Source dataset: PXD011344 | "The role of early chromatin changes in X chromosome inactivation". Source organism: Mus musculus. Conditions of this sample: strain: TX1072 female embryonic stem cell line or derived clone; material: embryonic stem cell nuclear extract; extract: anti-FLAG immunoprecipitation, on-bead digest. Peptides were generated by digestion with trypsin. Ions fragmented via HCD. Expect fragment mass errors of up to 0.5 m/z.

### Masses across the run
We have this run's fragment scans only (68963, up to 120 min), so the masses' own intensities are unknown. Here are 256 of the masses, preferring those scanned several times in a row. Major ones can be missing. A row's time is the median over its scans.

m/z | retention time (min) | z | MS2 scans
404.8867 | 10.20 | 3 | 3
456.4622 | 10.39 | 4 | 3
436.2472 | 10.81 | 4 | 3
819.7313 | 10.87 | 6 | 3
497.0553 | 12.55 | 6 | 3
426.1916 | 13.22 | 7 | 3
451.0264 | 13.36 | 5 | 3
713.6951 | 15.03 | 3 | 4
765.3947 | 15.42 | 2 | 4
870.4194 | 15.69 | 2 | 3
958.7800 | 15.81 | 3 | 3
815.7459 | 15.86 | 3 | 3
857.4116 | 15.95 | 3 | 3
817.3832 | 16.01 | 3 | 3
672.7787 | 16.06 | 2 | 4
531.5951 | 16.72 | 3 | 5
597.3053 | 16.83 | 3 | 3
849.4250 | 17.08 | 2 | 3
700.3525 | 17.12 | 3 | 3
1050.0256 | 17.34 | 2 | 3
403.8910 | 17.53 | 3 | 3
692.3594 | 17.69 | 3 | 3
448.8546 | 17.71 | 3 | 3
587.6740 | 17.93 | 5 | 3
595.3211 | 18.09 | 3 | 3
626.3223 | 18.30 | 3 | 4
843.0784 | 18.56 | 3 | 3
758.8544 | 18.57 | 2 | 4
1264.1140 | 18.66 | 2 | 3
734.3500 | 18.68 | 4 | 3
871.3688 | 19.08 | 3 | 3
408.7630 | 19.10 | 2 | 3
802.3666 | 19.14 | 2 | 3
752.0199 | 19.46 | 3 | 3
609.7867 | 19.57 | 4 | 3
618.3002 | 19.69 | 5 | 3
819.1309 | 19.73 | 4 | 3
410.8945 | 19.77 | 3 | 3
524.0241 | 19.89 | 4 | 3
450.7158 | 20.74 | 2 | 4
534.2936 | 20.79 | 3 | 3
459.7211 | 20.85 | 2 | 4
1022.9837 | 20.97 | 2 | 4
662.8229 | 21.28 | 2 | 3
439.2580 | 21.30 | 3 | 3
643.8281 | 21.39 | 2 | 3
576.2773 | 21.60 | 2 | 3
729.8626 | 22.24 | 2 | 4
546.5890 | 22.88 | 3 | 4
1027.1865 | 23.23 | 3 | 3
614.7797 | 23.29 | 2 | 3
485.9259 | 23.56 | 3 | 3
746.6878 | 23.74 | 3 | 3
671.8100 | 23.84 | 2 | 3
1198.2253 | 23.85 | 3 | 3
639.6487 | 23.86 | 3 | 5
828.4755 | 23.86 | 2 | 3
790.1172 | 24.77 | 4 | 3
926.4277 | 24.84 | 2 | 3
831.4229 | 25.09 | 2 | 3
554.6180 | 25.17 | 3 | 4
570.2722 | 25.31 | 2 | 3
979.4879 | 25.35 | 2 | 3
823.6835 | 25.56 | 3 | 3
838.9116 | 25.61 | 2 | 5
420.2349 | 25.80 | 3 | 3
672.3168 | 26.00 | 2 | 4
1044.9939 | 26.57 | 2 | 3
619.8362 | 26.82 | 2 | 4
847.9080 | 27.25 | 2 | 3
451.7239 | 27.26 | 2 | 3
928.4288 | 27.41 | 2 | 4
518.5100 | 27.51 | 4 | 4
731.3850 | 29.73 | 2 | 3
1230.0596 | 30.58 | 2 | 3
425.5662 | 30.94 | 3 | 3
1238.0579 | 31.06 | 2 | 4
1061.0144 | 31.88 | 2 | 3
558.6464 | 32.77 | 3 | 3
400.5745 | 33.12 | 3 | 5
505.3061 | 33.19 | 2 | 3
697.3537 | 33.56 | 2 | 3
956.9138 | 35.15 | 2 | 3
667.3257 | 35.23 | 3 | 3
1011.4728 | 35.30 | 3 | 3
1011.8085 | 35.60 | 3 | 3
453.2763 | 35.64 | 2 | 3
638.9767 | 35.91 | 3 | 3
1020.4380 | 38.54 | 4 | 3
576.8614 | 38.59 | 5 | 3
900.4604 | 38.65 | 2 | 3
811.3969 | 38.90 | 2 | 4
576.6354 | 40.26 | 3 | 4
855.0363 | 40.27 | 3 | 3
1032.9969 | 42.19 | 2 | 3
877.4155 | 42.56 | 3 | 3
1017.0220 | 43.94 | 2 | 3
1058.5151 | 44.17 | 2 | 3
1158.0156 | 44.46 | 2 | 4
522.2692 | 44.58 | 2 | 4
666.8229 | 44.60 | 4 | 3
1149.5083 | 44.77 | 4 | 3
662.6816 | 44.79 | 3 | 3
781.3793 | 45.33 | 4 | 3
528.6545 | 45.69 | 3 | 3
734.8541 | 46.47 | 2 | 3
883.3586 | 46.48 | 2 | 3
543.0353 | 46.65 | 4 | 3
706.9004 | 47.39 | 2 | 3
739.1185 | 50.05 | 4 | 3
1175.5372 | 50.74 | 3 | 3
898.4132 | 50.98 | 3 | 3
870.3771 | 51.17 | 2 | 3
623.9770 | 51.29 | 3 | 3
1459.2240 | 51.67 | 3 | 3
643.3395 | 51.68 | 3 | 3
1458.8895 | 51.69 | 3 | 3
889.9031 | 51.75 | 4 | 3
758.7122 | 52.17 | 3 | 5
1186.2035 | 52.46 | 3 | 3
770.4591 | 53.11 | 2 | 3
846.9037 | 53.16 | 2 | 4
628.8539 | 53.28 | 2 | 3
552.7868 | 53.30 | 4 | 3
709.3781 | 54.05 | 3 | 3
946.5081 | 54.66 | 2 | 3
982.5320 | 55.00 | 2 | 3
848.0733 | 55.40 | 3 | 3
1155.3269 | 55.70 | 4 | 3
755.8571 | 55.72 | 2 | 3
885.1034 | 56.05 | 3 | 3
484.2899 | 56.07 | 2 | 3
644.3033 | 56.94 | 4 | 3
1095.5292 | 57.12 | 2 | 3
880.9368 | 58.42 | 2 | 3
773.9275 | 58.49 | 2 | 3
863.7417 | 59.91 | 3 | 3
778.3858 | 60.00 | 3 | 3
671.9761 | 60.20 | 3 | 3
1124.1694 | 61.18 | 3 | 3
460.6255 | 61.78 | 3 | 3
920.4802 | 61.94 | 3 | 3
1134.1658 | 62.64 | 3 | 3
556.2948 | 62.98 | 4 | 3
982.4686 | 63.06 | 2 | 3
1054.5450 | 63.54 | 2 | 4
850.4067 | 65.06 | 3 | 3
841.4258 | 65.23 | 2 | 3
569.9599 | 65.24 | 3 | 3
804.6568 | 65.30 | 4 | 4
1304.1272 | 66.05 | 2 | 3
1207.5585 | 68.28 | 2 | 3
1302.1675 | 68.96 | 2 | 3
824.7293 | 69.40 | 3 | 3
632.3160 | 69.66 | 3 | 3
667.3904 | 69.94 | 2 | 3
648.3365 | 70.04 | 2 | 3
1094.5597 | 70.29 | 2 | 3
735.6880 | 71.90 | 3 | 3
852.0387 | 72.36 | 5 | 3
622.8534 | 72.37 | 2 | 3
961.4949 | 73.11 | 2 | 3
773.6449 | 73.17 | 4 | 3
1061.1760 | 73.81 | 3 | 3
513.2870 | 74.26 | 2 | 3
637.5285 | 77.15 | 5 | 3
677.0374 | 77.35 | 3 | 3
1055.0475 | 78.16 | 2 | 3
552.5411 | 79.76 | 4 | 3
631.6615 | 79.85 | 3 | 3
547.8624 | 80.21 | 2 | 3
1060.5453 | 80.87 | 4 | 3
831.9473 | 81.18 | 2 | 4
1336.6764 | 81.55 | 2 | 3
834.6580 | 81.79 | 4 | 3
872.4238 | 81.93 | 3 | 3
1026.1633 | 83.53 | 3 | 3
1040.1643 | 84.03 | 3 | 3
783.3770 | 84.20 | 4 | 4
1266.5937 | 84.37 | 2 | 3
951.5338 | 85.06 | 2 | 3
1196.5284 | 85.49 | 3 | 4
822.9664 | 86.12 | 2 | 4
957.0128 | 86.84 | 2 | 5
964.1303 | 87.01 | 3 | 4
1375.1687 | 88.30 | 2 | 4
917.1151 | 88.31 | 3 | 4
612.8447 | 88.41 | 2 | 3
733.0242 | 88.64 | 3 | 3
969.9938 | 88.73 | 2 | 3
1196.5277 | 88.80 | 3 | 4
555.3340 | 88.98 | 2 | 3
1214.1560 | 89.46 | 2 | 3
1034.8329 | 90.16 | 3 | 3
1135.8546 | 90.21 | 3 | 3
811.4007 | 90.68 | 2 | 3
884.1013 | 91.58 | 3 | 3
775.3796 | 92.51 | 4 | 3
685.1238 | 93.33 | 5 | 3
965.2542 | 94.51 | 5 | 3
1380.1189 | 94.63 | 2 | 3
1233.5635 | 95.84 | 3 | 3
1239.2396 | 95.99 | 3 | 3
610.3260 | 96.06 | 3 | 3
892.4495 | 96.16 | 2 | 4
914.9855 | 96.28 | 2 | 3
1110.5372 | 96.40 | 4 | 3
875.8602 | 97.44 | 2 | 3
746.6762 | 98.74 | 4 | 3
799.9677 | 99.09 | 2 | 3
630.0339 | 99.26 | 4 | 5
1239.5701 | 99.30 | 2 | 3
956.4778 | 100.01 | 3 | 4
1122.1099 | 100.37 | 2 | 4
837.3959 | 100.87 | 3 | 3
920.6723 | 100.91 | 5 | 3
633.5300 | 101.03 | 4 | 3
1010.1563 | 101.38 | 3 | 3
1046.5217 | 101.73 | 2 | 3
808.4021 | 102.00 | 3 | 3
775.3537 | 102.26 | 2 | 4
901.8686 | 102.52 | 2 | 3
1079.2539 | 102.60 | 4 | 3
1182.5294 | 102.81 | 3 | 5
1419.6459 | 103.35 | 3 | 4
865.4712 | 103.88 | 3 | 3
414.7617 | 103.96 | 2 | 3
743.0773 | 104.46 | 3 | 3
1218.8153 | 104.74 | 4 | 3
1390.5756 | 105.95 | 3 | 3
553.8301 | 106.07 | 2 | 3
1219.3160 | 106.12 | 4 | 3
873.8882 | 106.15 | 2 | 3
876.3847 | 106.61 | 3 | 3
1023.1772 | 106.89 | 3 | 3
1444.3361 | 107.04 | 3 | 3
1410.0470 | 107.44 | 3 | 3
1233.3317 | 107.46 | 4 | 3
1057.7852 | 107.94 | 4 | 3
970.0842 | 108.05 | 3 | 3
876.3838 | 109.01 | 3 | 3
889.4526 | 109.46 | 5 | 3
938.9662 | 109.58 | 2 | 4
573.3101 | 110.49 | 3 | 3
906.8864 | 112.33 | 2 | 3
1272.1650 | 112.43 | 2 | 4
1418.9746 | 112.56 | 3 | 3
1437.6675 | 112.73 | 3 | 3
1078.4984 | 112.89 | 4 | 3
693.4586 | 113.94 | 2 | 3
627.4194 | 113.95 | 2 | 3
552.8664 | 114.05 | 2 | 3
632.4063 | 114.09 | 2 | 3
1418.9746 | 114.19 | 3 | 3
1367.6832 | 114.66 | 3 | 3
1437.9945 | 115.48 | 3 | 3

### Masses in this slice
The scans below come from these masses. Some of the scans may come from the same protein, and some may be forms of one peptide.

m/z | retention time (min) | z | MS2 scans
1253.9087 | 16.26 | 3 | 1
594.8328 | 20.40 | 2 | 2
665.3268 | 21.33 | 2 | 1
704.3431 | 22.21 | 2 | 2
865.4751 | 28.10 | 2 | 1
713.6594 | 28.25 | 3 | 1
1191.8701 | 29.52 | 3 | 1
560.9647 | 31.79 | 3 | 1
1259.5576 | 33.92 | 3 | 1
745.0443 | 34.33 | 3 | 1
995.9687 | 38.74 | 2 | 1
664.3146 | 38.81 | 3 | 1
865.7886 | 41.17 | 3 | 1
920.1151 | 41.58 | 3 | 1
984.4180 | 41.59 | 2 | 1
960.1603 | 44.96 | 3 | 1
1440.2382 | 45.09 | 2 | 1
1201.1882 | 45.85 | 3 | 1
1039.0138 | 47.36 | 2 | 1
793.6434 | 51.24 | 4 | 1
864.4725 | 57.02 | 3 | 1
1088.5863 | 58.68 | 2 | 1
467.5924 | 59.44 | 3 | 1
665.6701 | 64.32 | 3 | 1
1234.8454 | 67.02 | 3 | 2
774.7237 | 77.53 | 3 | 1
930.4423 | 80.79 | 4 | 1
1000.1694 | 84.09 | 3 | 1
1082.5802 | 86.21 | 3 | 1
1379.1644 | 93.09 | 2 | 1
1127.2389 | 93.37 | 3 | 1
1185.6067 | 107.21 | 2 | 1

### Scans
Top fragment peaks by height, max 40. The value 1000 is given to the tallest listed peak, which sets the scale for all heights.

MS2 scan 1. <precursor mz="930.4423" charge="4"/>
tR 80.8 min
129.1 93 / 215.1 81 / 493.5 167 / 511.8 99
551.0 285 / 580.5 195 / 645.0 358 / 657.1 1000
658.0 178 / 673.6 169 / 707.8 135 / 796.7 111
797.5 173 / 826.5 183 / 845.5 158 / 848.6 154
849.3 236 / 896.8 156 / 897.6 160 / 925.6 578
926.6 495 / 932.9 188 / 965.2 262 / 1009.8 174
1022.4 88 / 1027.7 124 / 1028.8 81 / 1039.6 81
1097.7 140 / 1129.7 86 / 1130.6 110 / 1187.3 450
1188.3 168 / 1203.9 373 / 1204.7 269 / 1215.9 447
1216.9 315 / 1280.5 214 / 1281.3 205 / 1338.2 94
Suggested sequence: no peptide assigned

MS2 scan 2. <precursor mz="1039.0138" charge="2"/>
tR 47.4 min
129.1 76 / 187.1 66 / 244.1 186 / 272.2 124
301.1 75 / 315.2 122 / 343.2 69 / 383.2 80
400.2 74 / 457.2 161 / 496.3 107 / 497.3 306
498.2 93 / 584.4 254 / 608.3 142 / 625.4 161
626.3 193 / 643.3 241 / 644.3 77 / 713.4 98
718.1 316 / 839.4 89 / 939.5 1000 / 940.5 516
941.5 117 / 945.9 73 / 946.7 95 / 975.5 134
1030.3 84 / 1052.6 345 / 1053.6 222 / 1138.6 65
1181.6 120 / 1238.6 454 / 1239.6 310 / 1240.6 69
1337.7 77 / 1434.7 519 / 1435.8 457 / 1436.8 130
Suggested sequence: SVGVGNEPVGELPEESPQPR (99%)
Peak assignments:
  272.2 y2
  497.3 y4
  584.4 y5
  713.4 y6
  939.5 y8
  1052.6 y9
  1181.6 y10
  1238.6 y11
  1337.7 y12
  1434.7 y13
  718.1 y13^2
  945.9 y18^2
  187.1 b2
  244.1 b3
  343.2 b4
  643.3 b7
  839.4 b9
  1138.6 b12
  496.3 b6-H2O
  625.4 b7-H2O
  626.3 b7-NH3
  315.2 a4
  383.2 y3-NH3 or b5-NH3
  1030.3 prec-H2O^2
  498.2 y4 isotope
  644.3 b7 isotope
  940.5 y8 isotope
  1053.6 y9 isotope
  1239.6 y11 isotope
  1435.8 y13 isotope

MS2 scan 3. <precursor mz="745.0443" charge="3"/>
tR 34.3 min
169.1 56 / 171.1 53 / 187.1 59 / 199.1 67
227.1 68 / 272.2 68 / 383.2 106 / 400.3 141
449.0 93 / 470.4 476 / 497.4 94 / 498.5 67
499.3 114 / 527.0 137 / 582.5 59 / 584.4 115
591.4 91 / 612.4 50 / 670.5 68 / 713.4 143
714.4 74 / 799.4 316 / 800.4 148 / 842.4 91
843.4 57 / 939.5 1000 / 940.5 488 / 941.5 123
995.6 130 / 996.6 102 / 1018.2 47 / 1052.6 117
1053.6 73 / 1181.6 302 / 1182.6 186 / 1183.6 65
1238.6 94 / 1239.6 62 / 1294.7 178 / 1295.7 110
Against scan 2, the neutral mass is about 156.10 Da heavier. Shared peaks include scan 2's y2, y4, y5, y6, y8 and y11. Shifted by that mass: scan 2's b4 to 499.3 (b5 here), b7 to 799.4 (b8 here), b12 to 1294.7 (b13 here).
Suggested sequence: RSVGVGNEPVGELPEESPQPR (99%)
Peak assignments:
  272.2 y2
  497.4 y4
  584.4 y5
  713.4 y6
  842.4 y7
  939.5 y8
  470.4 y8^2
  1238.6 y11
  499.3 b5
  670.5 b7
  799.4 b8
  449.0 b9^2
  1294.7 b13
  227.1 b2-NH3
  383.2 b4-NH3 or y3-NH3
  527.0 b11^2 or y9^2
  591.4 y10^2 or b12^2
  995.6 y19^2 or b10
  1052.6 y9 or b11
  1181.6 y10 or b12
  714.4 y6 isotope
  800.4 b8 isotope
  843.4 y7 isotope
  940.5 y8 isotope
  1239.6 y11 isotope
  1295.7 b13 isotope

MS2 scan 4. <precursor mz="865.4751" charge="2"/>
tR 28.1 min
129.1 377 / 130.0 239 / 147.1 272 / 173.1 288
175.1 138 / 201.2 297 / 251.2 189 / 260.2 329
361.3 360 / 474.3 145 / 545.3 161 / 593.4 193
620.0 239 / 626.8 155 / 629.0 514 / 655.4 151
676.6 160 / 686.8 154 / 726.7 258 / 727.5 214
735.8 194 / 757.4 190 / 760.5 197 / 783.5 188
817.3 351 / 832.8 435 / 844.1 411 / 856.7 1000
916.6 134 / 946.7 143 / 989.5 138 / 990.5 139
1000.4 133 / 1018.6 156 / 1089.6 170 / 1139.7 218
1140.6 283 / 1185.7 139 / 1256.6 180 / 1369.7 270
Suggested sequence: TVLQDERQSQALTLK (99%)
Peak assignments:
  147.1 y1
  260.2 y2
  361.3 y3
  474.3 y4
  545.3 y5
  760.5 y7
  201.2 b2
  1185.7 b10
  593.4 b10^2
  1256.6 b11
  629.0 b11^2
  1369.7 b12
  129.1 y1-H2O
  655.4 y6-H2O
  173.1 a2
  856.7 prec-H2O^2

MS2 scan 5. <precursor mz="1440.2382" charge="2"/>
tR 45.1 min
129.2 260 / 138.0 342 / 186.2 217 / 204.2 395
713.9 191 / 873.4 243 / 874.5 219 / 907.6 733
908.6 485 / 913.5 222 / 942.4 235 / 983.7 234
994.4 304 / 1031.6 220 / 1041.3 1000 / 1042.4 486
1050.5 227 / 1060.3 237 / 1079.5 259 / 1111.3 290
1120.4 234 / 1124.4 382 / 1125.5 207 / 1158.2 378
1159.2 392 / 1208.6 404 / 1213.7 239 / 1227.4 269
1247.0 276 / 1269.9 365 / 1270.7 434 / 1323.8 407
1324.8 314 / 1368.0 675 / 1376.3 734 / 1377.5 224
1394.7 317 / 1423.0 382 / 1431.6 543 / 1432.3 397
Suggested sequence: LARVENALNNLDDNPSPGDRQSLLEK selected as M+1 (60%)
Peak assignments:
  873.4 y7
  1269.9 y23^2
  1208.6 b11
  1323.8 b12
  129.2 y1-H2O
  1431.6 prec-NH3^2
  1324.8 b12 isotope

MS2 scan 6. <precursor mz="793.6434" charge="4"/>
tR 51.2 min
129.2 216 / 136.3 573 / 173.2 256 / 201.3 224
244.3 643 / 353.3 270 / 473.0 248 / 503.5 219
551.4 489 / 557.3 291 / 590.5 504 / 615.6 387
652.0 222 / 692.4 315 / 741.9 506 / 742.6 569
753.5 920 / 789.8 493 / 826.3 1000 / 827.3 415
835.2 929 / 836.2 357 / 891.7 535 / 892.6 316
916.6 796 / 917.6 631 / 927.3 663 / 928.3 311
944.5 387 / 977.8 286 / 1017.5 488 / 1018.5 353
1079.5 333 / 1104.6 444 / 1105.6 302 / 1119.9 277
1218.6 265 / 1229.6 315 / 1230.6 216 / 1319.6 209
Suggested sequence: VTEDKKQDPGMPGVVSLATNSTYYSTSAPK (99%)
Peak assignments:
  244.3 y2
  503.5 y5
  590.5 y6
  753.5 y7
  916.6 y8
  1017.5 y9
  1104.6 y10
  1218.6 y11
  1319.6 y12
  201.3 b2
  944.5 b8
  473.0 b8^2
  1229.6 b11
  615.6 b11^2
  692.4 b13^2
  741.9 b14^2
  835.2 b16^2
  557.3 b16^3
  891.7 b17^2
  927.3 b18^2
  977.8 b19^2
  129.2 y1-H2O
  1119.9 b22-H2O^2
  173.2 a2
  136.3 imm Y
  1018.5 y9 isotope
  1105.6 y10 isotope
  1230.6 b11 isotope

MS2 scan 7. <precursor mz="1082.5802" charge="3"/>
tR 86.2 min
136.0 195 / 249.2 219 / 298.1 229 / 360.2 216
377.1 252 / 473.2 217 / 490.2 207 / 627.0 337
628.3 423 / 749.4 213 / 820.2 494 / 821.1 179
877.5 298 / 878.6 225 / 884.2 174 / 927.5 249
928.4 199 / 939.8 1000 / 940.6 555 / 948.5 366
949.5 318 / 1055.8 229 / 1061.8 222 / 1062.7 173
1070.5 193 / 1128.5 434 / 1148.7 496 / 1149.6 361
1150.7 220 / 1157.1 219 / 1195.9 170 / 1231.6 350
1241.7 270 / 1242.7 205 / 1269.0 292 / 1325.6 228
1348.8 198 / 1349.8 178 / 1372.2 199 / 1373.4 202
Suggested sequence: IANPVEGSSGRQVTITGSAASISLAQYLINAR selected as M+1 (35%); IAN(deam)PVEGSSGRQVTITGSAASISLAQYLINAR (25%); IANPVEGSSGRQ(deam)VTITGSAASISLAQYLINAR (15%)
Peak assignments (best match):
  360.2 y3
  473.2 y4
  749.4 y6
  877.5 y7
  948.5 y8
  1061.8 y9
  1148.7 y10
  1348.8 y12
  1195.9 y23^2
  136.0 imm Y
  1062.7 y9 isotope
  1149.6 y10 isotope
  1349.8 y12 isotope

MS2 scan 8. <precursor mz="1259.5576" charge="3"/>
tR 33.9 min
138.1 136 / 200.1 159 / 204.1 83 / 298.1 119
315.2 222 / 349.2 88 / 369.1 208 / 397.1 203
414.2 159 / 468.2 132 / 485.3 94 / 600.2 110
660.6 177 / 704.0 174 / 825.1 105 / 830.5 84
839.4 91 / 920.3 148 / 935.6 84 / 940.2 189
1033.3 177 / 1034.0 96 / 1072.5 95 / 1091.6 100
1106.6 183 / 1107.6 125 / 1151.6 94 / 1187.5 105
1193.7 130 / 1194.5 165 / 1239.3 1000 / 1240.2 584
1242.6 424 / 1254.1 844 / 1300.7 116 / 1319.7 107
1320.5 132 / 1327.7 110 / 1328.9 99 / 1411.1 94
Suggested sequence: QADVADQQTTELPAEN(deam)GETENQSPASEEEKEAKSD (45%); QADVADQQTTELPAENGETENQSPASEEEKEAKSD selected as M+1 (15%); QADVADQQTTELPAENGETENQ(deam)SPASEEEKEAKSD (5%); QADVADQQTTELPAENGETEN(deam)QSPASEEEKEAKSD (5%)
Peak assignments (best match):
  349.2 y3
  935.6 y8
  1151.6 y10
  1319.7 y12
  660.6 y12^2
  704.0 y13^2
  825.1 y15^2
  940.2 y17^2
  1033.3 y19^2
  1239.3 y23^2
  1411.1 y26^2
  200.1 b2
  315.2 b3
  414.2 b4
  485.3 b5
  600.2 b6
  1187.5 b11
  1300.7 b12
  298.1 b3-NH3
  397.1 b4-NH3
  839.4 b8-NH3
  468.2 b5-NH3 or y8^2

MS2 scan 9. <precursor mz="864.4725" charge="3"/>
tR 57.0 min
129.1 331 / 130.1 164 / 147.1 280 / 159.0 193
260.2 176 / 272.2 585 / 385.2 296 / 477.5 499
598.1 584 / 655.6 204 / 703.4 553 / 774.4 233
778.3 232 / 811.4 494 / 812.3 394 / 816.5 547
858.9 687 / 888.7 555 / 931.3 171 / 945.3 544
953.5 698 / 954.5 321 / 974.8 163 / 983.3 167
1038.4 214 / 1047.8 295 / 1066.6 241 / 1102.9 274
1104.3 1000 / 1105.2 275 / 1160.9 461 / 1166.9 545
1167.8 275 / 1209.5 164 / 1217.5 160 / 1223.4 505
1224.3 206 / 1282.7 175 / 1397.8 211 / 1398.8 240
Suggested sequence: SALIIEQRELEDKIHLGEEQLK (99%)
Peak assignments:
  147.1 y1
  260.2 y2
  703.4 y6
  816.5 y7
  953.5 y8
  477.5 y8^2
  1066.6 y9
  598.1 y10^2
  655.6 y11^2
  983.3 y16^2
  1047.8 y17^2
  1104.3 y18^2
  1160.9 y19^2
  774.4 y19^3
  1217.5 y20^2
  159.0 b2
  272.2 b3
  385.2 b4
  1282.7 b11
  1397.8 b12
  888.7 b15^2
  945.3 b16^2
  1038.4 b18^2
  1102.9 b19^2
  1166.9 b20^2
  778.3 b20^3
  1223.4 b21^2
  129.1 y1-H2O
  954.5 y8 isotope

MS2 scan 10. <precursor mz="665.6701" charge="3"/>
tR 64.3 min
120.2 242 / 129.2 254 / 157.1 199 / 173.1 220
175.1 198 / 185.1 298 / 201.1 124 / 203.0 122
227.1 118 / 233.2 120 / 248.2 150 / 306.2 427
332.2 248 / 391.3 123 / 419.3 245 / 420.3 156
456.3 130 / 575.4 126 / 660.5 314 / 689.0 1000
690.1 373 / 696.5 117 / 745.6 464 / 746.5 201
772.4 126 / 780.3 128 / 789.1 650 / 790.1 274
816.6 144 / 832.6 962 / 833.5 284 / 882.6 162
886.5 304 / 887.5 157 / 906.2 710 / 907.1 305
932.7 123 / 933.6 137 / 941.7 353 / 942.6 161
Suggested sequence: LAFSSLGGECGESLAELRR (90%)
Peak assignments:
  175.1 y1
  660.5 y12^2
  689.0 y13^2
  745.6 y14^2
  789.1 y15^2
  832.6 y16^2
  906.2 y17^2
  941.7 y18^2
  185.1 b2
  332.2 b3
  419.3 b4
  932.7 y18-H2O^2
  391.3 a4
  157.1 a2 or y1-H2O
  120.2 imm F

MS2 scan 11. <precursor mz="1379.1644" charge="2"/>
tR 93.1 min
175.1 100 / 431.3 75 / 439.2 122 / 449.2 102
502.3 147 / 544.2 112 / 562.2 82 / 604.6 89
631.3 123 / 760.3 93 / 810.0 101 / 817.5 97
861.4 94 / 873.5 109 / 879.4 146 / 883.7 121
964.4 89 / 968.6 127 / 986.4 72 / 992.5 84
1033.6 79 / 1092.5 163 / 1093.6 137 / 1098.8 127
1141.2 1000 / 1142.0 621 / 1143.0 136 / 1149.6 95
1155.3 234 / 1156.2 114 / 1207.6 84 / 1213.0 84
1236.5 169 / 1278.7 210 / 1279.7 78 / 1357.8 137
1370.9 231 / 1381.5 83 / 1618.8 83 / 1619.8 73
Suggested sequence: TTMDLMEGIFPKDEYLLEEAQQR (99%)
Peak assignments:
  431.3 y3
  502.3 y4
  631.3 y5
  760.3 y6
  873.5 y7
  986.4 y8
  1149.6 y9
  1278.7 y10
  1618.8 y13
  810.0 y13^2
  883.7 y14^2
  968.6 y16^2
  1098.8 y18^2
  1155.3 y19^2
  449.2 b4
  562.2 b5
  879.4 b8
  992.5 b9
  1236.5 b11
  544.2 b5-H2O
  861.4 b8-H2O
  964.4 a9
  175.1 a2 or y1
  1279.7 y10 isotope
  1619.8 y13 isotope

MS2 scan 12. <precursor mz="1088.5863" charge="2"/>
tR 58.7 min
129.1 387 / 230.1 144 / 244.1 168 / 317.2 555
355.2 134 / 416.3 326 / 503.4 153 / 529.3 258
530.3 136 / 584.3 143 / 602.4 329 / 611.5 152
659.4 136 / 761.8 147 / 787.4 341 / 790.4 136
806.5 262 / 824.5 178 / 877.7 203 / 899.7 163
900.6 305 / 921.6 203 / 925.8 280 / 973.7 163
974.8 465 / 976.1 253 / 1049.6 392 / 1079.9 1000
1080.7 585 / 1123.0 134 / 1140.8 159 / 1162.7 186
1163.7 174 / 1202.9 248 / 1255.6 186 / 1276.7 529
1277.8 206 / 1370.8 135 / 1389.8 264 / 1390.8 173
Suggested sequence: TKESGVGQINIQDNYLVGLK (99%)
Peak assignments:
  317.2 y3
  416.3 y4
  529.3 y5
  806.5 y7
  921.6 y8
  1049.6 y9
  1162.7 y10
  1276.7 y11
  1389.8 y12
  230.1 b2
  503.4 b5
  602.4 b6
  659.4 b7
  787.4 b8
  900.6 b9
  1255.6 b12
  1370.8 b13
  824.5 b15^2
  129.1 y1-H2O
  584.3 b6-H2O
  1079.9 prec-H2O^2
  1277.8 y11 isotope
  1390.8 y12 isotope

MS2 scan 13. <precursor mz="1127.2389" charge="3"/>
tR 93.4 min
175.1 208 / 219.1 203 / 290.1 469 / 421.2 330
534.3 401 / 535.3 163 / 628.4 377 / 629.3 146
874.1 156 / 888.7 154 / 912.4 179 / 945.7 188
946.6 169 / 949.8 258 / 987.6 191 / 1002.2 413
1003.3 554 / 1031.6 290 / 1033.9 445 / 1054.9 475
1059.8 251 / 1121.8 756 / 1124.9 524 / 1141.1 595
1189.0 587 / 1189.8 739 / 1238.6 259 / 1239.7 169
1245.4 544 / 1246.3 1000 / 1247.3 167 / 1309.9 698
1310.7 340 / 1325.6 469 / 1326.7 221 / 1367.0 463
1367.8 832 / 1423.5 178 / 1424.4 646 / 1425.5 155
Suggested sequence: AFAMIIDKLEEDINSSMTN(deam)STAASRPPVTLR (60%); AFAMIIDKLEEDIN(deam)SSMTNSTAASRPPVTLR (20%)
The site of the modification is ambiguous.
Peak assignments (best match):
  175.1 y1
  628.4 y12^2
  1002.2 y19^2
  1059.8 y20^2
  1124.9 y21^2
  1189.0 y22^2
  1245.4 y23^2
  1309.9 y24^2
  1367.0 y25^2
  1423.5 y26^2
  949.8 y26^3
  987.6 y27^3
  1054.9 y29^3
  219.1 b2
  290.1 b3
  421.2 b4
  534.3 b5
  1003.3 b9
  1031.6 b29^3
  1238.6 y12-NH3
  945.7 y18^2 or b17-H2O^2
  535.3 b5 isotope
  1239.7 y12-NH3 isotope

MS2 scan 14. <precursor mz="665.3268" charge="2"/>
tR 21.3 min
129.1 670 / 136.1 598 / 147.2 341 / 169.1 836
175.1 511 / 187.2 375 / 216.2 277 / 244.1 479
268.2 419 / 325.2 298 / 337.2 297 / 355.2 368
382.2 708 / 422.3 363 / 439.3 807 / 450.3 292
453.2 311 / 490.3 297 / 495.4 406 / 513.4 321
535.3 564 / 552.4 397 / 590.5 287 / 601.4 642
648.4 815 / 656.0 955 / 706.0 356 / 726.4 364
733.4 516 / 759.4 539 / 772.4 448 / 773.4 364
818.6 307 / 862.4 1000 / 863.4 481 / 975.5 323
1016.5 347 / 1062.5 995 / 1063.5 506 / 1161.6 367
Suggested sequence: APVSICGGGENTPK (99%)
Peak assignments:
  147.2 y1
  244.1 y2
  759.4 y8
  862.4 y9
  975.5 y10
  1062.5 y11
  1161.6 y12
  169.1 b2
  268.2 b3
  355.2 b4
  129.1 y1-H2O
  337.2 b4-H2O
  450.3 b5-H2O
  863.4 y9 isotope
  1063.5 y11 isotope

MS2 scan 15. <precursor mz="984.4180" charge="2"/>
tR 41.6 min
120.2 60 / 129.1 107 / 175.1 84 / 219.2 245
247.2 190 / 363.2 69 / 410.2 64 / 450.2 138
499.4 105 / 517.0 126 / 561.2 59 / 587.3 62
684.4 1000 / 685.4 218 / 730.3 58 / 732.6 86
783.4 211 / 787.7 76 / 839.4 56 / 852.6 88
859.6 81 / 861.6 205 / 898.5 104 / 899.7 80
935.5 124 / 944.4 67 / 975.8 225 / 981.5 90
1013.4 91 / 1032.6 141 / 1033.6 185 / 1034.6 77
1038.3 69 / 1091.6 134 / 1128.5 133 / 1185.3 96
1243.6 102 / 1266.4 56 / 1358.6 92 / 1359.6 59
Suggested sequence: VFFDTDDDDDVPHSTSR (99%)
Peak assignments:
  175.1 y1
  363.2 y3
  450.2 y4
  587.3 y5
  684.4 y6
  783.4 y7
  898.5 y8
  1013.4 y9
  1128.5 y10
  1243.6 y11
  1358.6 y12
  730.3 y13^2
  861.6 y15^2
  247.2 b2
  1185.3 b10
  1266.4 b11-H2O
  219.2 a2
  120.2 imm F
  685.4 y6 isotope
  1359.6 y12 isotope

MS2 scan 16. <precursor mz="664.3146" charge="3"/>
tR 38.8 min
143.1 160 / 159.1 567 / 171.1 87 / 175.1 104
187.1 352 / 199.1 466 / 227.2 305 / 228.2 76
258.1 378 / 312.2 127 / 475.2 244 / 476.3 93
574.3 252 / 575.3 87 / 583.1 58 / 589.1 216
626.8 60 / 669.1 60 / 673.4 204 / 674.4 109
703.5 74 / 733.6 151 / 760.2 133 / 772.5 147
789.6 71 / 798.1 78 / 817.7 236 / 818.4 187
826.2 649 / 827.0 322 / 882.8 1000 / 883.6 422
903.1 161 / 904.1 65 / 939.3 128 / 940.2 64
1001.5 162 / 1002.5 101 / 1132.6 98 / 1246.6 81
Suggested sequence: SVAVGSDENMNDVVVYHR (99%)
Peak assignments:
  175.1 y1
  312.2 y2
  475.2 y3
  574.3 y4
  673.4 y5
  772.5 y6
  1001.5 y8
  1132.6 y9
  1246.6 y10
  789.6 y13^2
  817.7 y14^2
  903.1 y16^2
  187.1 b2
  258.1 b3
  159.1 a2
  476.3 y3 isotope
  575.3 y4 isotope
  674.4 y5 isotope
  1002.5 y8 isotope

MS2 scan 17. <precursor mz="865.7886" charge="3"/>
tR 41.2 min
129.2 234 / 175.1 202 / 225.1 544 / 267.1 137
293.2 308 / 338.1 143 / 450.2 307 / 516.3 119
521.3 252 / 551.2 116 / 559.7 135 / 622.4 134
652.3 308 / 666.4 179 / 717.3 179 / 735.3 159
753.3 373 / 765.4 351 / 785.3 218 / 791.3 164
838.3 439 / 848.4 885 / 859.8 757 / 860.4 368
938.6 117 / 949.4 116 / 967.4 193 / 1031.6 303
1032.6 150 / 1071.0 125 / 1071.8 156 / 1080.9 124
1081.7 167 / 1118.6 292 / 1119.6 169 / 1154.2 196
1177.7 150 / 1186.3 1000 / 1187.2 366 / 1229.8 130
Suggested sequence: HSPLSSGISTPVTNVSPMHLQHIR (90%)
Peak assignments:
  175.1 y1
  666.4 y5
  1031.6 y8
  516.3 y8^2
  1118.6 y9
  717.3 y12^2
  1080.9 y20^2
  1186.3 y22^2
  791.3 y22^3
  1229.8 y23^2
  225.1 b2
  967.4 b10
  848.4 b9-H2O
  949.4 b10-H2O
  859.8 prec-H2O^3
  1032.6 y8 isotope
  1119.6 y9 isotope

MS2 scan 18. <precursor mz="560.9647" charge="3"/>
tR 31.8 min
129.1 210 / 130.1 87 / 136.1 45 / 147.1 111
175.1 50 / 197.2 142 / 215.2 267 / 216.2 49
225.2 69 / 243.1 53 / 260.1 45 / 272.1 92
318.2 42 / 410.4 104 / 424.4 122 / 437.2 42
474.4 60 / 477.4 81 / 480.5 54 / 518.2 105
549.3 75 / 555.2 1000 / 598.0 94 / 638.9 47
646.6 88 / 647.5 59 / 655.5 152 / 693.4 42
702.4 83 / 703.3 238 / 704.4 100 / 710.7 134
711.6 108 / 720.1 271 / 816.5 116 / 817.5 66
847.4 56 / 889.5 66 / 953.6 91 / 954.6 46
Relative to scan 9, the neutral mass is about 910.52 Da lighter. Recurring here: scan 9's y1, y2, y6, y7, y8, y8^2, y10^2 and y11^2.
Suggested sequence: ELEDKIHLGEEQLK (99%)
Peak assignments:
  147.1 y1
  260.1 y2
  703.3 y6
  816.5 y7
  953.6 y8
  477.4 y8^2
  598.0 y10^2
  655.5 y11^2
  437.2 y11^3
  720.1 y12^2
  243.1 b2
  129.1 y1-H2O
  225.2 b2-H2O
  847.4 b7-H2O
  424.4 b7-H2O^2
  702.4 b12-H2O^2
  215.2 a2
  518.2 b9^2 or y13^3
  555.2 prec-H2O^3
  704.4 y6 isotope
  817.5 y7 isotope
  954.6 y8 isotope

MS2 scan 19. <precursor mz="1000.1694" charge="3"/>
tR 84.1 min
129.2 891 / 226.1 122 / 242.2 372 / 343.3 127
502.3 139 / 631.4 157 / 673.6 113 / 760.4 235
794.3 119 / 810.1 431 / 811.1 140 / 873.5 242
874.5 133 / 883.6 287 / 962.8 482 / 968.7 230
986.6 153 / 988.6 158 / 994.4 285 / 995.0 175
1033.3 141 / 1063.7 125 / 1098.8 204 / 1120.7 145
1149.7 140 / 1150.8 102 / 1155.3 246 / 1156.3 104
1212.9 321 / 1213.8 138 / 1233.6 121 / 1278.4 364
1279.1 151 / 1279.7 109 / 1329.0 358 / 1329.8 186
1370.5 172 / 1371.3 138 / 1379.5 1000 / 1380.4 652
Relative to scan 11, this peptide measures about 241.17 Da heavier. Shared peaks include scan 11's y7, y8, y9, y13^2, y14^2, y16^2, y18^2 and y19^2. Moved by the same mass: scan 11's b9 to 1233.6 (b11 here).
Suggested sequence: IKTTMDLMEGIFPKDEYLLEEAQQR (99%)
Peak assignments:
  502.3 y4
  631.4 y5
  760.4 y6
  873.5 y7
  986.6 y8
  1149.7 y9
  810.1 y13^2
  883.6 y14^2
  968.7 y16^2
  1033.3 y17^2
  1098.8 y18^2
  1155.3 y19^2
  1212.9 y20^2
  1278.4 y21^2
  1329.0 y22^2
  1379.5 y23^2
  962.8 y24^3
  242.2 b2
  343.3 b3
  1233.6 b11
  1063.7 b18^2 or b9
  994.4 prec-H2O^3
  874.5 y7 isotope
  1150.8 y9 isotope

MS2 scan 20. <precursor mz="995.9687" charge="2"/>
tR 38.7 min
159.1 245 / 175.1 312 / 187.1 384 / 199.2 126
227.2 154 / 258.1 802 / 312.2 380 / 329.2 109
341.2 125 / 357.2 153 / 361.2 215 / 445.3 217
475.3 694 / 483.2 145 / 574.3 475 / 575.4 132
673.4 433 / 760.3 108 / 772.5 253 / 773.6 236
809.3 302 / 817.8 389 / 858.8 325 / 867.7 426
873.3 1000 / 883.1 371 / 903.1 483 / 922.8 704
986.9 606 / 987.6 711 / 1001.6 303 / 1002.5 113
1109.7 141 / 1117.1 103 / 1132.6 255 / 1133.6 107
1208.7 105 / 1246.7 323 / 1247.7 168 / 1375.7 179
The same neutral mass as scan 16, at another charge and at about the same time. The peaks in common include that scan's y4, y5, y6, y8, y9, y10, y14^2 and y16^2.
Suggested sequence: SVAVGSDENMNDVVVYHR (99%)
Peak assignments:
  175.1 y1
  312.2 y2
  475.3 y3
  574.3 y4
  673.4 y5
  772.5 y6
  1001.6 y8
  1132.6 y9
  1246.7 y10
  1375.7 y11
  817.8 y14^2
  867.7 y15^2
  903.1 y16^2
  187.1 b2
  258.1 b3
  357.2 b4
  483.2 b6-H2O
  159.1 a2
  329.2 a4
  986.9 prec-H2O^2
  575.4 y4 isotope
  1002.5 y8 isotope
  1133.6 y9 isotope
  1247.7 y10 isotope

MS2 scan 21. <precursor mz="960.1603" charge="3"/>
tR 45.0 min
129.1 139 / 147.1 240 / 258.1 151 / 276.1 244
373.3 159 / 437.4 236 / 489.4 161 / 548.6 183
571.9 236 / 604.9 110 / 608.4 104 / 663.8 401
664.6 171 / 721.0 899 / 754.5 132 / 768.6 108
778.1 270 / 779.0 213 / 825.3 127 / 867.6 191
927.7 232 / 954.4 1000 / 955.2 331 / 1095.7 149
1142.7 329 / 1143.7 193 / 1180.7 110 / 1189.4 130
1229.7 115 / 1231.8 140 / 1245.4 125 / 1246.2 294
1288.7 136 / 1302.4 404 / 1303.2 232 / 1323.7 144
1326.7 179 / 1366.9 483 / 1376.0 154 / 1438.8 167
Suggested sequence: LARVENALNNLDDNPSPGDRQSLLEK (99%)
Peak assignments:
  147.1 y1
  276.1 y2
  437.4 y7^2
  1142.7 y10
  571.9 y10^2
  1229.7 y11
  1326.7 y12
  663.8 y12^2
  721.0 y13^2
  754.5 b7
  867.6 b8
  1095.7 b10
  548.6 b10^2
  604.9 b11^2
  1323.7 b12
  1438.8 b13
  1189.4 b22^2
  1302.4 b24^2
  1366.9 b25^2
  129.1 y1-H2O
  258.1 y2-H2O
  1180.7 a11 or b22-NH3^2
  954.4 prec-H2O^3
  1143.7 y10 isotope

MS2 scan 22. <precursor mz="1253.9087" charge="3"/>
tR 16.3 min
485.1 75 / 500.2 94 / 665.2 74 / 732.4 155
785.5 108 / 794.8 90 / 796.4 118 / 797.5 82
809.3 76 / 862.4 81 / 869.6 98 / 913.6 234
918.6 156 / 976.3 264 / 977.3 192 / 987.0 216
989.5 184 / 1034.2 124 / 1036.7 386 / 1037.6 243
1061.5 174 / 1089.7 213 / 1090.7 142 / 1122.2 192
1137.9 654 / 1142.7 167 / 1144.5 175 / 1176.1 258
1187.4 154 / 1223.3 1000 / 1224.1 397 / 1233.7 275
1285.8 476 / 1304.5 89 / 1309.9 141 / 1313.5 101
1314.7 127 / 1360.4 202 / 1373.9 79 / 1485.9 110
Suggested sequence: GKQADVADQQTTELPAEN(deam)GETENQSPASEEEKEAK (50%); GKQADVADQQTTELPAENGETEN(deam)QSPASEEEKEAK (15%); GKQADVADQQTTELPAENGETENQ(deam)SPASEEEKEAK (10%); GKQADVADQQTTELPAENGETENQSPASEEEKEAK selected as M+1 (5%)
Peak assignments (best match):
  862.4 y7
  989.5 y18^2
  1089.7 y20^2
  1137.9 y21^2
  1309.9 y24^2
  1360.4 y25^2
  500.2 b5
  785.5 b8
  913.6 b9
  1142.7 b11
  1485.9 b14
  1314.7 y12-H2O

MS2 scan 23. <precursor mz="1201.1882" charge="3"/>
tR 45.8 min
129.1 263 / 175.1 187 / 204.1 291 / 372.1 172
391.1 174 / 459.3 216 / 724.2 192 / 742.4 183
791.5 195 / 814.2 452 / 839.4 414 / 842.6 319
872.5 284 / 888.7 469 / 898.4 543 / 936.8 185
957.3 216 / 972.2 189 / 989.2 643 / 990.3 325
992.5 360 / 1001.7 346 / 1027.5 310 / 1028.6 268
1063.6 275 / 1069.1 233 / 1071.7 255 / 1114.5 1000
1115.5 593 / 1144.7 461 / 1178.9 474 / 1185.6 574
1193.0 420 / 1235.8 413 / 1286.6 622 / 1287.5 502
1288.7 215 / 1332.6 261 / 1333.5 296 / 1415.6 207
Suggested sequence: TAAKSPDLSNQNSDQANEEWETASESSDFASER (90%)
Peak assignments:
  175.1 y1
  391.1 y3
  898.4 y8
  1027.5 y9
  1114.5 y10
  1185.6 y11
  1286.6 y12
  1415.6 y13
  1144.7 y20^2
  372.1 b4
  459.3 b5
  936.8 b18^2
  1235.8 b23-H2O^2
  1115.5 y10 isotope
  1287.5 y12 isotope

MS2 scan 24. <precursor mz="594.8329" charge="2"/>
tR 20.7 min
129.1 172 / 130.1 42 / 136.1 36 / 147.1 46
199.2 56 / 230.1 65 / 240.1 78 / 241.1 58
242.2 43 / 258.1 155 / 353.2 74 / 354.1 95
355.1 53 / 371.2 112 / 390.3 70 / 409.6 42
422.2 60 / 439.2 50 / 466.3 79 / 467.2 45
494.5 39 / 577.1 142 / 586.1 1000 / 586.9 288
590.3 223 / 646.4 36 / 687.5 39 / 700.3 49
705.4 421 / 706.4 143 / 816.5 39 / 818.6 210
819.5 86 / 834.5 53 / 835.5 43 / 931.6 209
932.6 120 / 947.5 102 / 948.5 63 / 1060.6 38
Suggested sequence: QELIDSISRK (99%)
Peak assignments:
  147.1 y1
  390.3 y3
  590.3 y5
  705.4 y6
  818.6 y7
  931.6 y8
  1060.6 y9
  258.1 b2
  371.2 b3
  129.1 y1-H2O
  687.5 y6-H2O
  240.1 b2-H2O
  354.1 b3-NH3
  230.1 a2
  586.1 prec-H2O^2
  706.4 y6 isotope
  819.5 y7 isotope
  932.6 y8 isotope

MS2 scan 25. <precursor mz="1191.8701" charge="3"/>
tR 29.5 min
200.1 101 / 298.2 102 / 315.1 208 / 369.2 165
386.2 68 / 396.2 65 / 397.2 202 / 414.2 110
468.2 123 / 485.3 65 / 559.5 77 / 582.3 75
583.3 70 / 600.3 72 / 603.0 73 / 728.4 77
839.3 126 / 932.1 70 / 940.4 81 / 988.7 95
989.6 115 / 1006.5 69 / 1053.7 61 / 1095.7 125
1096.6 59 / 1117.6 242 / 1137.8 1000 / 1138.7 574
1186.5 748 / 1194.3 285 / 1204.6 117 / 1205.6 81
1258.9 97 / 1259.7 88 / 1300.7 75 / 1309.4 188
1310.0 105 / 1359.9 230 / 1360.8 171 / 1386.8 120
Suggested sequence: QADVADQQTTELPAENGETENQSPASEEEKEAK (99%)
Peak assignments:
  1117.6 y10
  559.5 y10^2
  1204.6 y11
  932.1 y17^2
  1053.7 y19^2
  1137.8 y21^2
  1194.3 y22^2
  1258.9 y23^2
  1309.4 y24^2
  1359.9 y25^2
  200.1 b2
  315.1 b3
  414.2 b4
  485.3 b5
  600.3 b6
  728.4 b7
  1300.7 b12
  298.2 b3-NH3
  396.2 b4-H2O
  397.2 b4-NH3
  468.2 b5-NH3
  582.3 b6-H2O
  386.2 a4
  940.4 b9-NH3 or b18-H2O^2
  1205.6 y11 isotope

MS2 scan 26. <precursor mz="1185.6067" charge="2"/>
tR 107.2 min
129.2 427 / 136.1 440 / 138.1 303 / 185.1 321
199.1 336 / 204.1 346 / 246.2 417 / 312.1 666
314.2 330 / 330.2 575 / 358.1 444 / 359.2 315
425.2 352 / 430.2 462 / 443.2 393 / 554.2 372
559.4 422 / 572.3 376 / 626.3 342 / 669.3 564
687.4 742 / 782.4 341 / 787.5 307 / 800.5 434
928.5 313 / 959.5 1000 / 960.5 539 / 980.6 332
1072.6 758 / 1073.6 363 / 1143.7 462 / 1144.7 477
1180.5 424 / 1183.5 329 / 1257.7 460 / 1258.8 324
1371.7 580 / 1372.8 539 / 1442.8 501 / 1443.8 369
Suggested sequence: ESLLEDIQANNALGDEVEAIVK (99%)
Peak assignments:
  246.2 y2
  430.2 y4
  559.4 y5
  787.5 y7
  959.5 y9
  1072.6 y10
  1143.7 y11
  1257.7 y12
  1371.7 y13
  1442.8 y14
  330.2 b3
  443.2 b4
  572.3 b5
  687.4 b6
  800.5 b7
  928.5 b8
  129.2 y1-H2O
  199.1 b2-H2O
  312.1 b3-H2O
  425.2 b4-H2O
  554.2 b5-H2O
  669.3 b6-H2O
  782.4 b7-H2O
  960.5 y9 isotope
  1073.6 y10 isotope
  1258.8 y12 isotope
  1372.8 y13 isotope
  1443.8 y14 isotope

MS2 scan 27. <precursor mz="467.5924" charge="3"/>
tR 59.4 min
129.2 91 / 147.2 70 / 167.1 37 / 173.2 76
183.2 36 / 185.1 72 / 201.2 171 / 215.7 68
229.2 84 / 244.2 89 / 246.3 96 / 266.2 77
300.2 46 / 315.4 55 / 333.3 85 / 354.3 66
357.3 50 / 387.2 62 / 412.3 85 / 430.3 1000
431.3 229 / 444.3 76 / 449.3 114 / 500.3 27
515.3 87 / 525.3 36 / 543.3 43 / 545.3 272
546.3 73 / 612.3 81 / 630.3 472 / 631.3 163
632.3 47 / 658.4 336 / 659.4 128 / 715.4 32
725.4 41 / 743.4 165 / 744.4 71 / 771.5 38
Suggested sequence: DKSLADILDPSVK (99%)
Peak assignments:
  147.2 y1
  246.3 y2
  333.3 y3
  167.1 y3^2
  430.3 y4
  215.7 y4^2
  545.3 y5
  658.4 y6
  771.5 y7
  244.2 b2
  444.3 b4
  515.3 b5
  630.3 b6
  743.4 b7
  129.2 y1-H2O
  229.2 y2-NH3
  412.3 y4-H2O
  612.3 b6-H2O
  725.4 b7-H2O
  431.3 y4 isotope
  546.3 y5 isotope
  631.3 b6 isotope
  659.4 y6 isotope
  744.4 b7 isotope

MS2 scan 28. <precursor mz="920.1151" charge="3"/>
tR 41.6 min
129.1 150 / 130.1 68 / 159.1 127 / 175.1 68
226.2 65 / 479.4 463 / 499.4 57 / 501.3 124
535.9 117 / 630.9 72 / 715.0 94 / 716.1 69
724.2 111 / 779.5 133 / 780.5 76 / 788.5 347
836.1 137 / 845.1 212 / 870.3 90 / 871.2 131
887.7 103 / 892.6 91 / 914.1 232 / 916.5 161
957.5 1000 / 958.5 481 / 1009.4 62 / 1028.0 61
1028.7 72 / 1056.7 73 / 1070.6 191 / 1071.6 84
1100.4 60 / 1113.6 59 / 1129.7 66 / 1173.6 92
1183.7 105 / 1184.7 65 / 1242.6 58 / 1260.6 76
Suggested sequence: SREQPQSSSGESWELLPGKEELER (90%)
Peak assignments:
  175.1 y1
  957.5 y8
  479.4 y8^2
  1070.6 y9
  535.9 y9^2
  1183.7 y10
  1129.7 y20^2
  501.3 b4
  1173.6 b11
  1260.6 b12
  630.9 b12^2
  724.2 b13^2
  788.5 b14^2
  845.1 b15^2
  226.2 b2-H2O
  1242.6 b12-H2O
  715.0 b13-H2O^2
  779.5 b14-H2O^2
  836.1 b15-H2O^2
  892.6 b16-H2O^2
  914.1 prec-H2O^3
  159.1 imm W
  958.5 y8 isotope
  1071.6 y9 isotope

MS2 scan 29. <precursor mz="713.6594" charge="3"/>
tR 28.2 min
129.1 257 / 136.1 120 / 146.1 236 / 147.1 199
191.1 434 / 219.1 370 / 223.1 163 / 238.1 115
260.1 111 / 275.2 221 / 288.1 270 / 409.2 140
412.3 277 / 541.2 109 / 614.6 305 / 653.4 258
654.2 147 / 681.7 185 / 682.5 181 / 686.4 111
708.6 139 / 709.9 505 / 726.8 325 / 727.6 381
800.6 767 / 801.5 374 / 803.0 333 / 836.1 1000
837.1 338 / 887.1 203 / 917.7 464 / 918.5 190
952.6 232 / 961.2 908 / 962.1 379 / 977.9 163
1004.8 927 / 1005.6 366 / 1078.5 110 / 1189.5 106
Suggested sequence: MSSYAFFVQTC(triox)REEHKK (85%)
Peak assignments:
  275.2 y2
  412.3 y3
  541.2 y4
  1078.5 y8
  726.8 y11^2
  800.6 y12^2
  836.1 y13^2
  917.7 y14^2
  961.2 y15^2
  1004.8 y16^2
  219.1 b2
  129.1 y1-H2O
  1189.5 y9-NH3
  288.1 b3-H2O
  191.1 a2
  653.4 y10^2 or y5-NH3
  136.1 imm Y

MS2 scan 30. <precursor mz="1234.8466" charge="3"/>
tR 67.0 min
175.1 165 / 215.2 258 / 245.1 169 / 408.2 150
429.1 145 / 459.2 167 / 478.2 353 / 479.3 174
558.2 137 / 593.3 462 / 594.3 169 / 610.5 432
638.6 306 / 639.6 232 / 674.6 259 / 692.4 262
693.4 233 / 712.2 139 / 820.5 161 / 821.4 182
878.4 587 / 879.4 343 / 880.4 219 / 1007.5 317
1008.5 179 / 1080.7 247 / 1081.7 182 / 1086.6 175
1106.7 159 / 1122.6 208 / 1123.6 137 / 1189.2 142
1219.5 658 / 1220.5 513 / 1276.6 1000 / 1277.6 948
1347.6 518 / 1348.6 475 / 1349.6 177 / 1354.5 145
Suggested sequence: VDVDEYDENKFVDEEDGGDGQAGPDEGEVDSCLR (90%)
Peak assignments:
  175.1 y1
  478.2 y4
  593.3 y5
  692.4 y6
  821.4 y7
  878.4 y8
  1007.5 y9
  1122.6 y10
  1219.5 y11
  610.5 y11^2
  1276.6 y12
  1347.6 y13
  674.6 y13^2
  215.2 b2
  429.1 b4
  558.2 b5
  1354.5 b11
  594.3 y5 isotope
  879.4 y8 isotope
  1008.5 y9 isotope
  1123.6 y10 isotope
  1220.5 y11 isotope
  1277.6 y12 isotope

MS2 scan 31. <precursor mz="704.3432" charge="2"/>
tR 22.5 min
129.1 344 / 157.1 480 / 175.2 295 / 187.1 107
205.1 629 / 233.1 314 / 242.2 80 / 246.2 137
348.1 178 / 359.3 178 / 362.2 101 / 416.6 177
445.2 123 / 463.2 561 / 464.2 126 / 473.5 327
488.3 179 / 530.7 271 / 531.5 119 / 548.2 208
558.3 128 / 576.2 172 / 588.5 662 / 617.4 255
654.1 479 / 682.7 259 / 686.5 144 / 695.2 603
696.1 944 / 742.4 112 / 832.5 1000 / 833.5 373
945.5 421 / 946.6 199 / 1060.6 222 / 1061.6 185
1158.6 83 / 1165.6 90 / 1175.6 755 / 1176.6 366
Suggested sequence: TMDDLKSEELAR (99%)
Peak assignments:
  175.2 y1
  246.2 y2
  359.3 y3
  488.3 y4
  617.4 y5
  832.5 y7
  416.6 y7^2
  945.5 y8
  473.5 y8^2
  1060.6 y9
  530.7 y9^2
  1175.6 y10
  588.5 y10^2
  654.1 y11^2
  233.1 b2
  348.1 b3
  463.2 b4
  576.2 b5
  157.1 y1-H2O
  1158.6 y10-NH3
  445.2 b4-H2O
  558.3 b5-H2O
  205.1 a2
  548.2 a5
  686.5 y6-H2O or b6-H2O
  695.2 prec-H2O^2
  464.2 b4 isotope
  833.5 y7 isotope
  946.6 y8 isotope
  1061.6 y9 isotope
  1176.6 y10 isotope

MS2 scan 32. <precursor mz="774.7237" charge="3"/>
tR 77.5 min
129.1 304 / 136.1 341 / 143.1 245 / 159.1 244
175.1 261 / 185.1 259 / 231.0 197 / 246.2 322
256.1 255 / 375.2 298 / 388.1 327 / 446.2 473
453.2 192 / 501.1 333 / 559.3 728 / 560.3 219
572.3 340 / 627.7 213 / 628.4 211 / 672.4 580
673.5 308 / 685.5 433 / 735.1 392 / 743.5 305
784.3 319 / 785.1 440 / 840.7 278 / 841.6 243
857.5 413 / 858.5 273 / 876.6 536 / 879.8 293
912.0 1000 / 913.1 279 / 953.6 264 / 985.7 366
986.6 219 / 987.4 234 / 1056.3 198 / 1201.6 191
Suggested sequence: GIFSSELGTTQDTQNALLAEAR (90%)
Peak assignments:
  175.1 y1
  246.2 y2
  375.2 y3
  446.2 y4
  559.3 y5
  672.4 y6
  743.5 y7
  857.5 y8
  985.7 y9
  1201.6 y11
  143.1 a2
  560.3 y5 isotope
  673.5 y6 isotope
  858.5 y8 isotope
  986.6 y9 isotope

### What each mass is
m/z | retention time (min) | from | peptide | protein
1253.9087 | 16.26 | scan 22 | GKQADVADQQTTELPAEN(deam)GETENQSPASEEEKEAK (modification uncertain) | Hmgn1
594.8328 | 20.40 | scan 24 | QELIDSISRK | Shroom2
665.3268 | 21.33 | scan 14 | APVSICGGGENTPK | Pja1
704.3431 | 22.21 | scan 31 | TMDDLKSEELAR | Shroom2
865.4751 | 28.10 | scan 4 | TVLQDERQSQALTLK | Nup188
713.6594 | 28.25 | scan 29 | MSSYAFFVQTC(triox)REEHKK | Hmgb1 (or a close relative)
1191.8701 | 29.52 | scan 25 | QADVADQQTTELPAENGETENQSPASEEEKEAK | Hmgn1
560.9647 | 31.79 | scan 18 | ELEDKIHLGEEQLK | Shroom2
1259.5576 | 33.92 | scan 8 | QADVADQQTTELPAEN(deam)GETENQSPASEEEKEAKSD (only a guess) | Hmgn1, if the peptide is right
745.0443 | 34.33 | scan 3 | RSVGVGNEPVGELPEESPQPR | Kank1
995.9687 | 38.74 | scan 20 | SVAVGSDENMNDVVVYHR | Kank1
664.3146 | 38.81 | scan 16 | SVAVGSDENMNDVVVYHR | Kank1
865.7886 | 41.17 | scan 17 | HSPLSSGISTPVTNVSPMHLQHIR | Kank1
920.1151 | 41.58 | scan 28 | SREQPQSSSGESWELLPGKEELER | Pja1
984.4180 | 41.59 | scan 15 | VFFDTDDDDDVPHSTSR | Pja1
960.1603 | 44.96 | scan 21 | LARVENALNNLDDNPSPGDRQSLLEK | Shroom2
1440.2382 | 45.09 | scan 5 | LARVENALNNLDDNPSPGDRQSLLEK selected as M+1 (uncertain) | Shroom2, if the peptide is right
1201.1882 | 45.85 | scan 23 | TAAKSPDLSNQNSDQANEEWETASESSDFASER | Prrc2a
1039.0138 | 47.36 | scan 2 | SVGVGNEPVGELPEESPQPR | Kank1
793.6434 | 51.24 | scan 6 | VTEDKKQDPGMPGVVSLATNSTYYSTSAPK | Shroom2
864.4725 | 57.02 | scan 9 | SALIIEQRELEDKIHLGEEQLK | Shroom2
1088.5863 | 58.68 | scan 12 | TKESGVGQINIQDNYLVGLK | Kank1
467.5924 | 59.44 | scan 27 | DKSLADILDPSVK | Shroom2
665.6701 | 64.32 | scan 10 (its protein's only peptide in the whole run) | LAFSSLGGECGESLAELRR | Mtcl2 (rests on one peptide)
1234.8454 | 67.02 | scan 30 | VDVDEYDENKFVDEEDGGDGQAGPDEGEVDSCLR | Arpc5
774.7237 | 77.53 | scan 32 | GIFSSELGTTQDTQNALLAEAR | Prkdc
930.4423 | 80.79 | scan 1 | unlabelled | -
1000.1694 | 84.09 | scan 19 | IKTTMDLMEGIFPKDEYLLEEAQQR | Shroom2
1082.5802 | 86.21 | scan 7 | IANPVEGSSGRQVTITGSAASISLAQYLINAR selected as M+1 (only a guess) | Pcbp1, if the peptide is right
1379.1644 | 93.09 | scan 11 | TTMDLMEGIFPKDEYLLEEAQQR | Shroom2
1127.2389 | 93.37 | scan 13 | AFAMIIDKLEEDINSSMTN(deam)STAASRPPVTLR (site uncertain) | Pcbp1
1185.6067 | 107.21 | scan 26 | ESLLEDIQANNALGDEVEAIVK | Shroom2

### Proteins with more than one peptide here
- Scans 2, 3, 12, 16, 17 and 20: 5 peptides of KN motif and ankyrin repeat domains 1 (Kank1, E9Q238). These scans cover residues 241-264, 405-422, 761-780 and 800-820 of its 1360 residues.
- Scans 6, 9, 11, 18, 19, 21, 24, 26, 27 and 31: 10 peptides of Protein Shroom2 (Shroom2, A2ALU4). These scans cover residues 1178-1189, 1195-1232, 1244-1273, 1303-1312, 1321-1342, 1374-1399 and 1448-1469 of its 1481 residues. Scan 5 may belong here too.
- Scans 14, 15 and 28: 3 peptides of E3 ubiquitin-protein ligase Praja-1 (Pja1, O55176). These scans cover residues 190-203, 227-243 and 333-356 of its 578 residues.
- Scans 22 and 25: 2 peptides of Non-histone chromosomal protein HMG-14 (Hmgn1, P18608). These scans cover residues 60-94 of its 96 residues. Scan 8 may belong here too.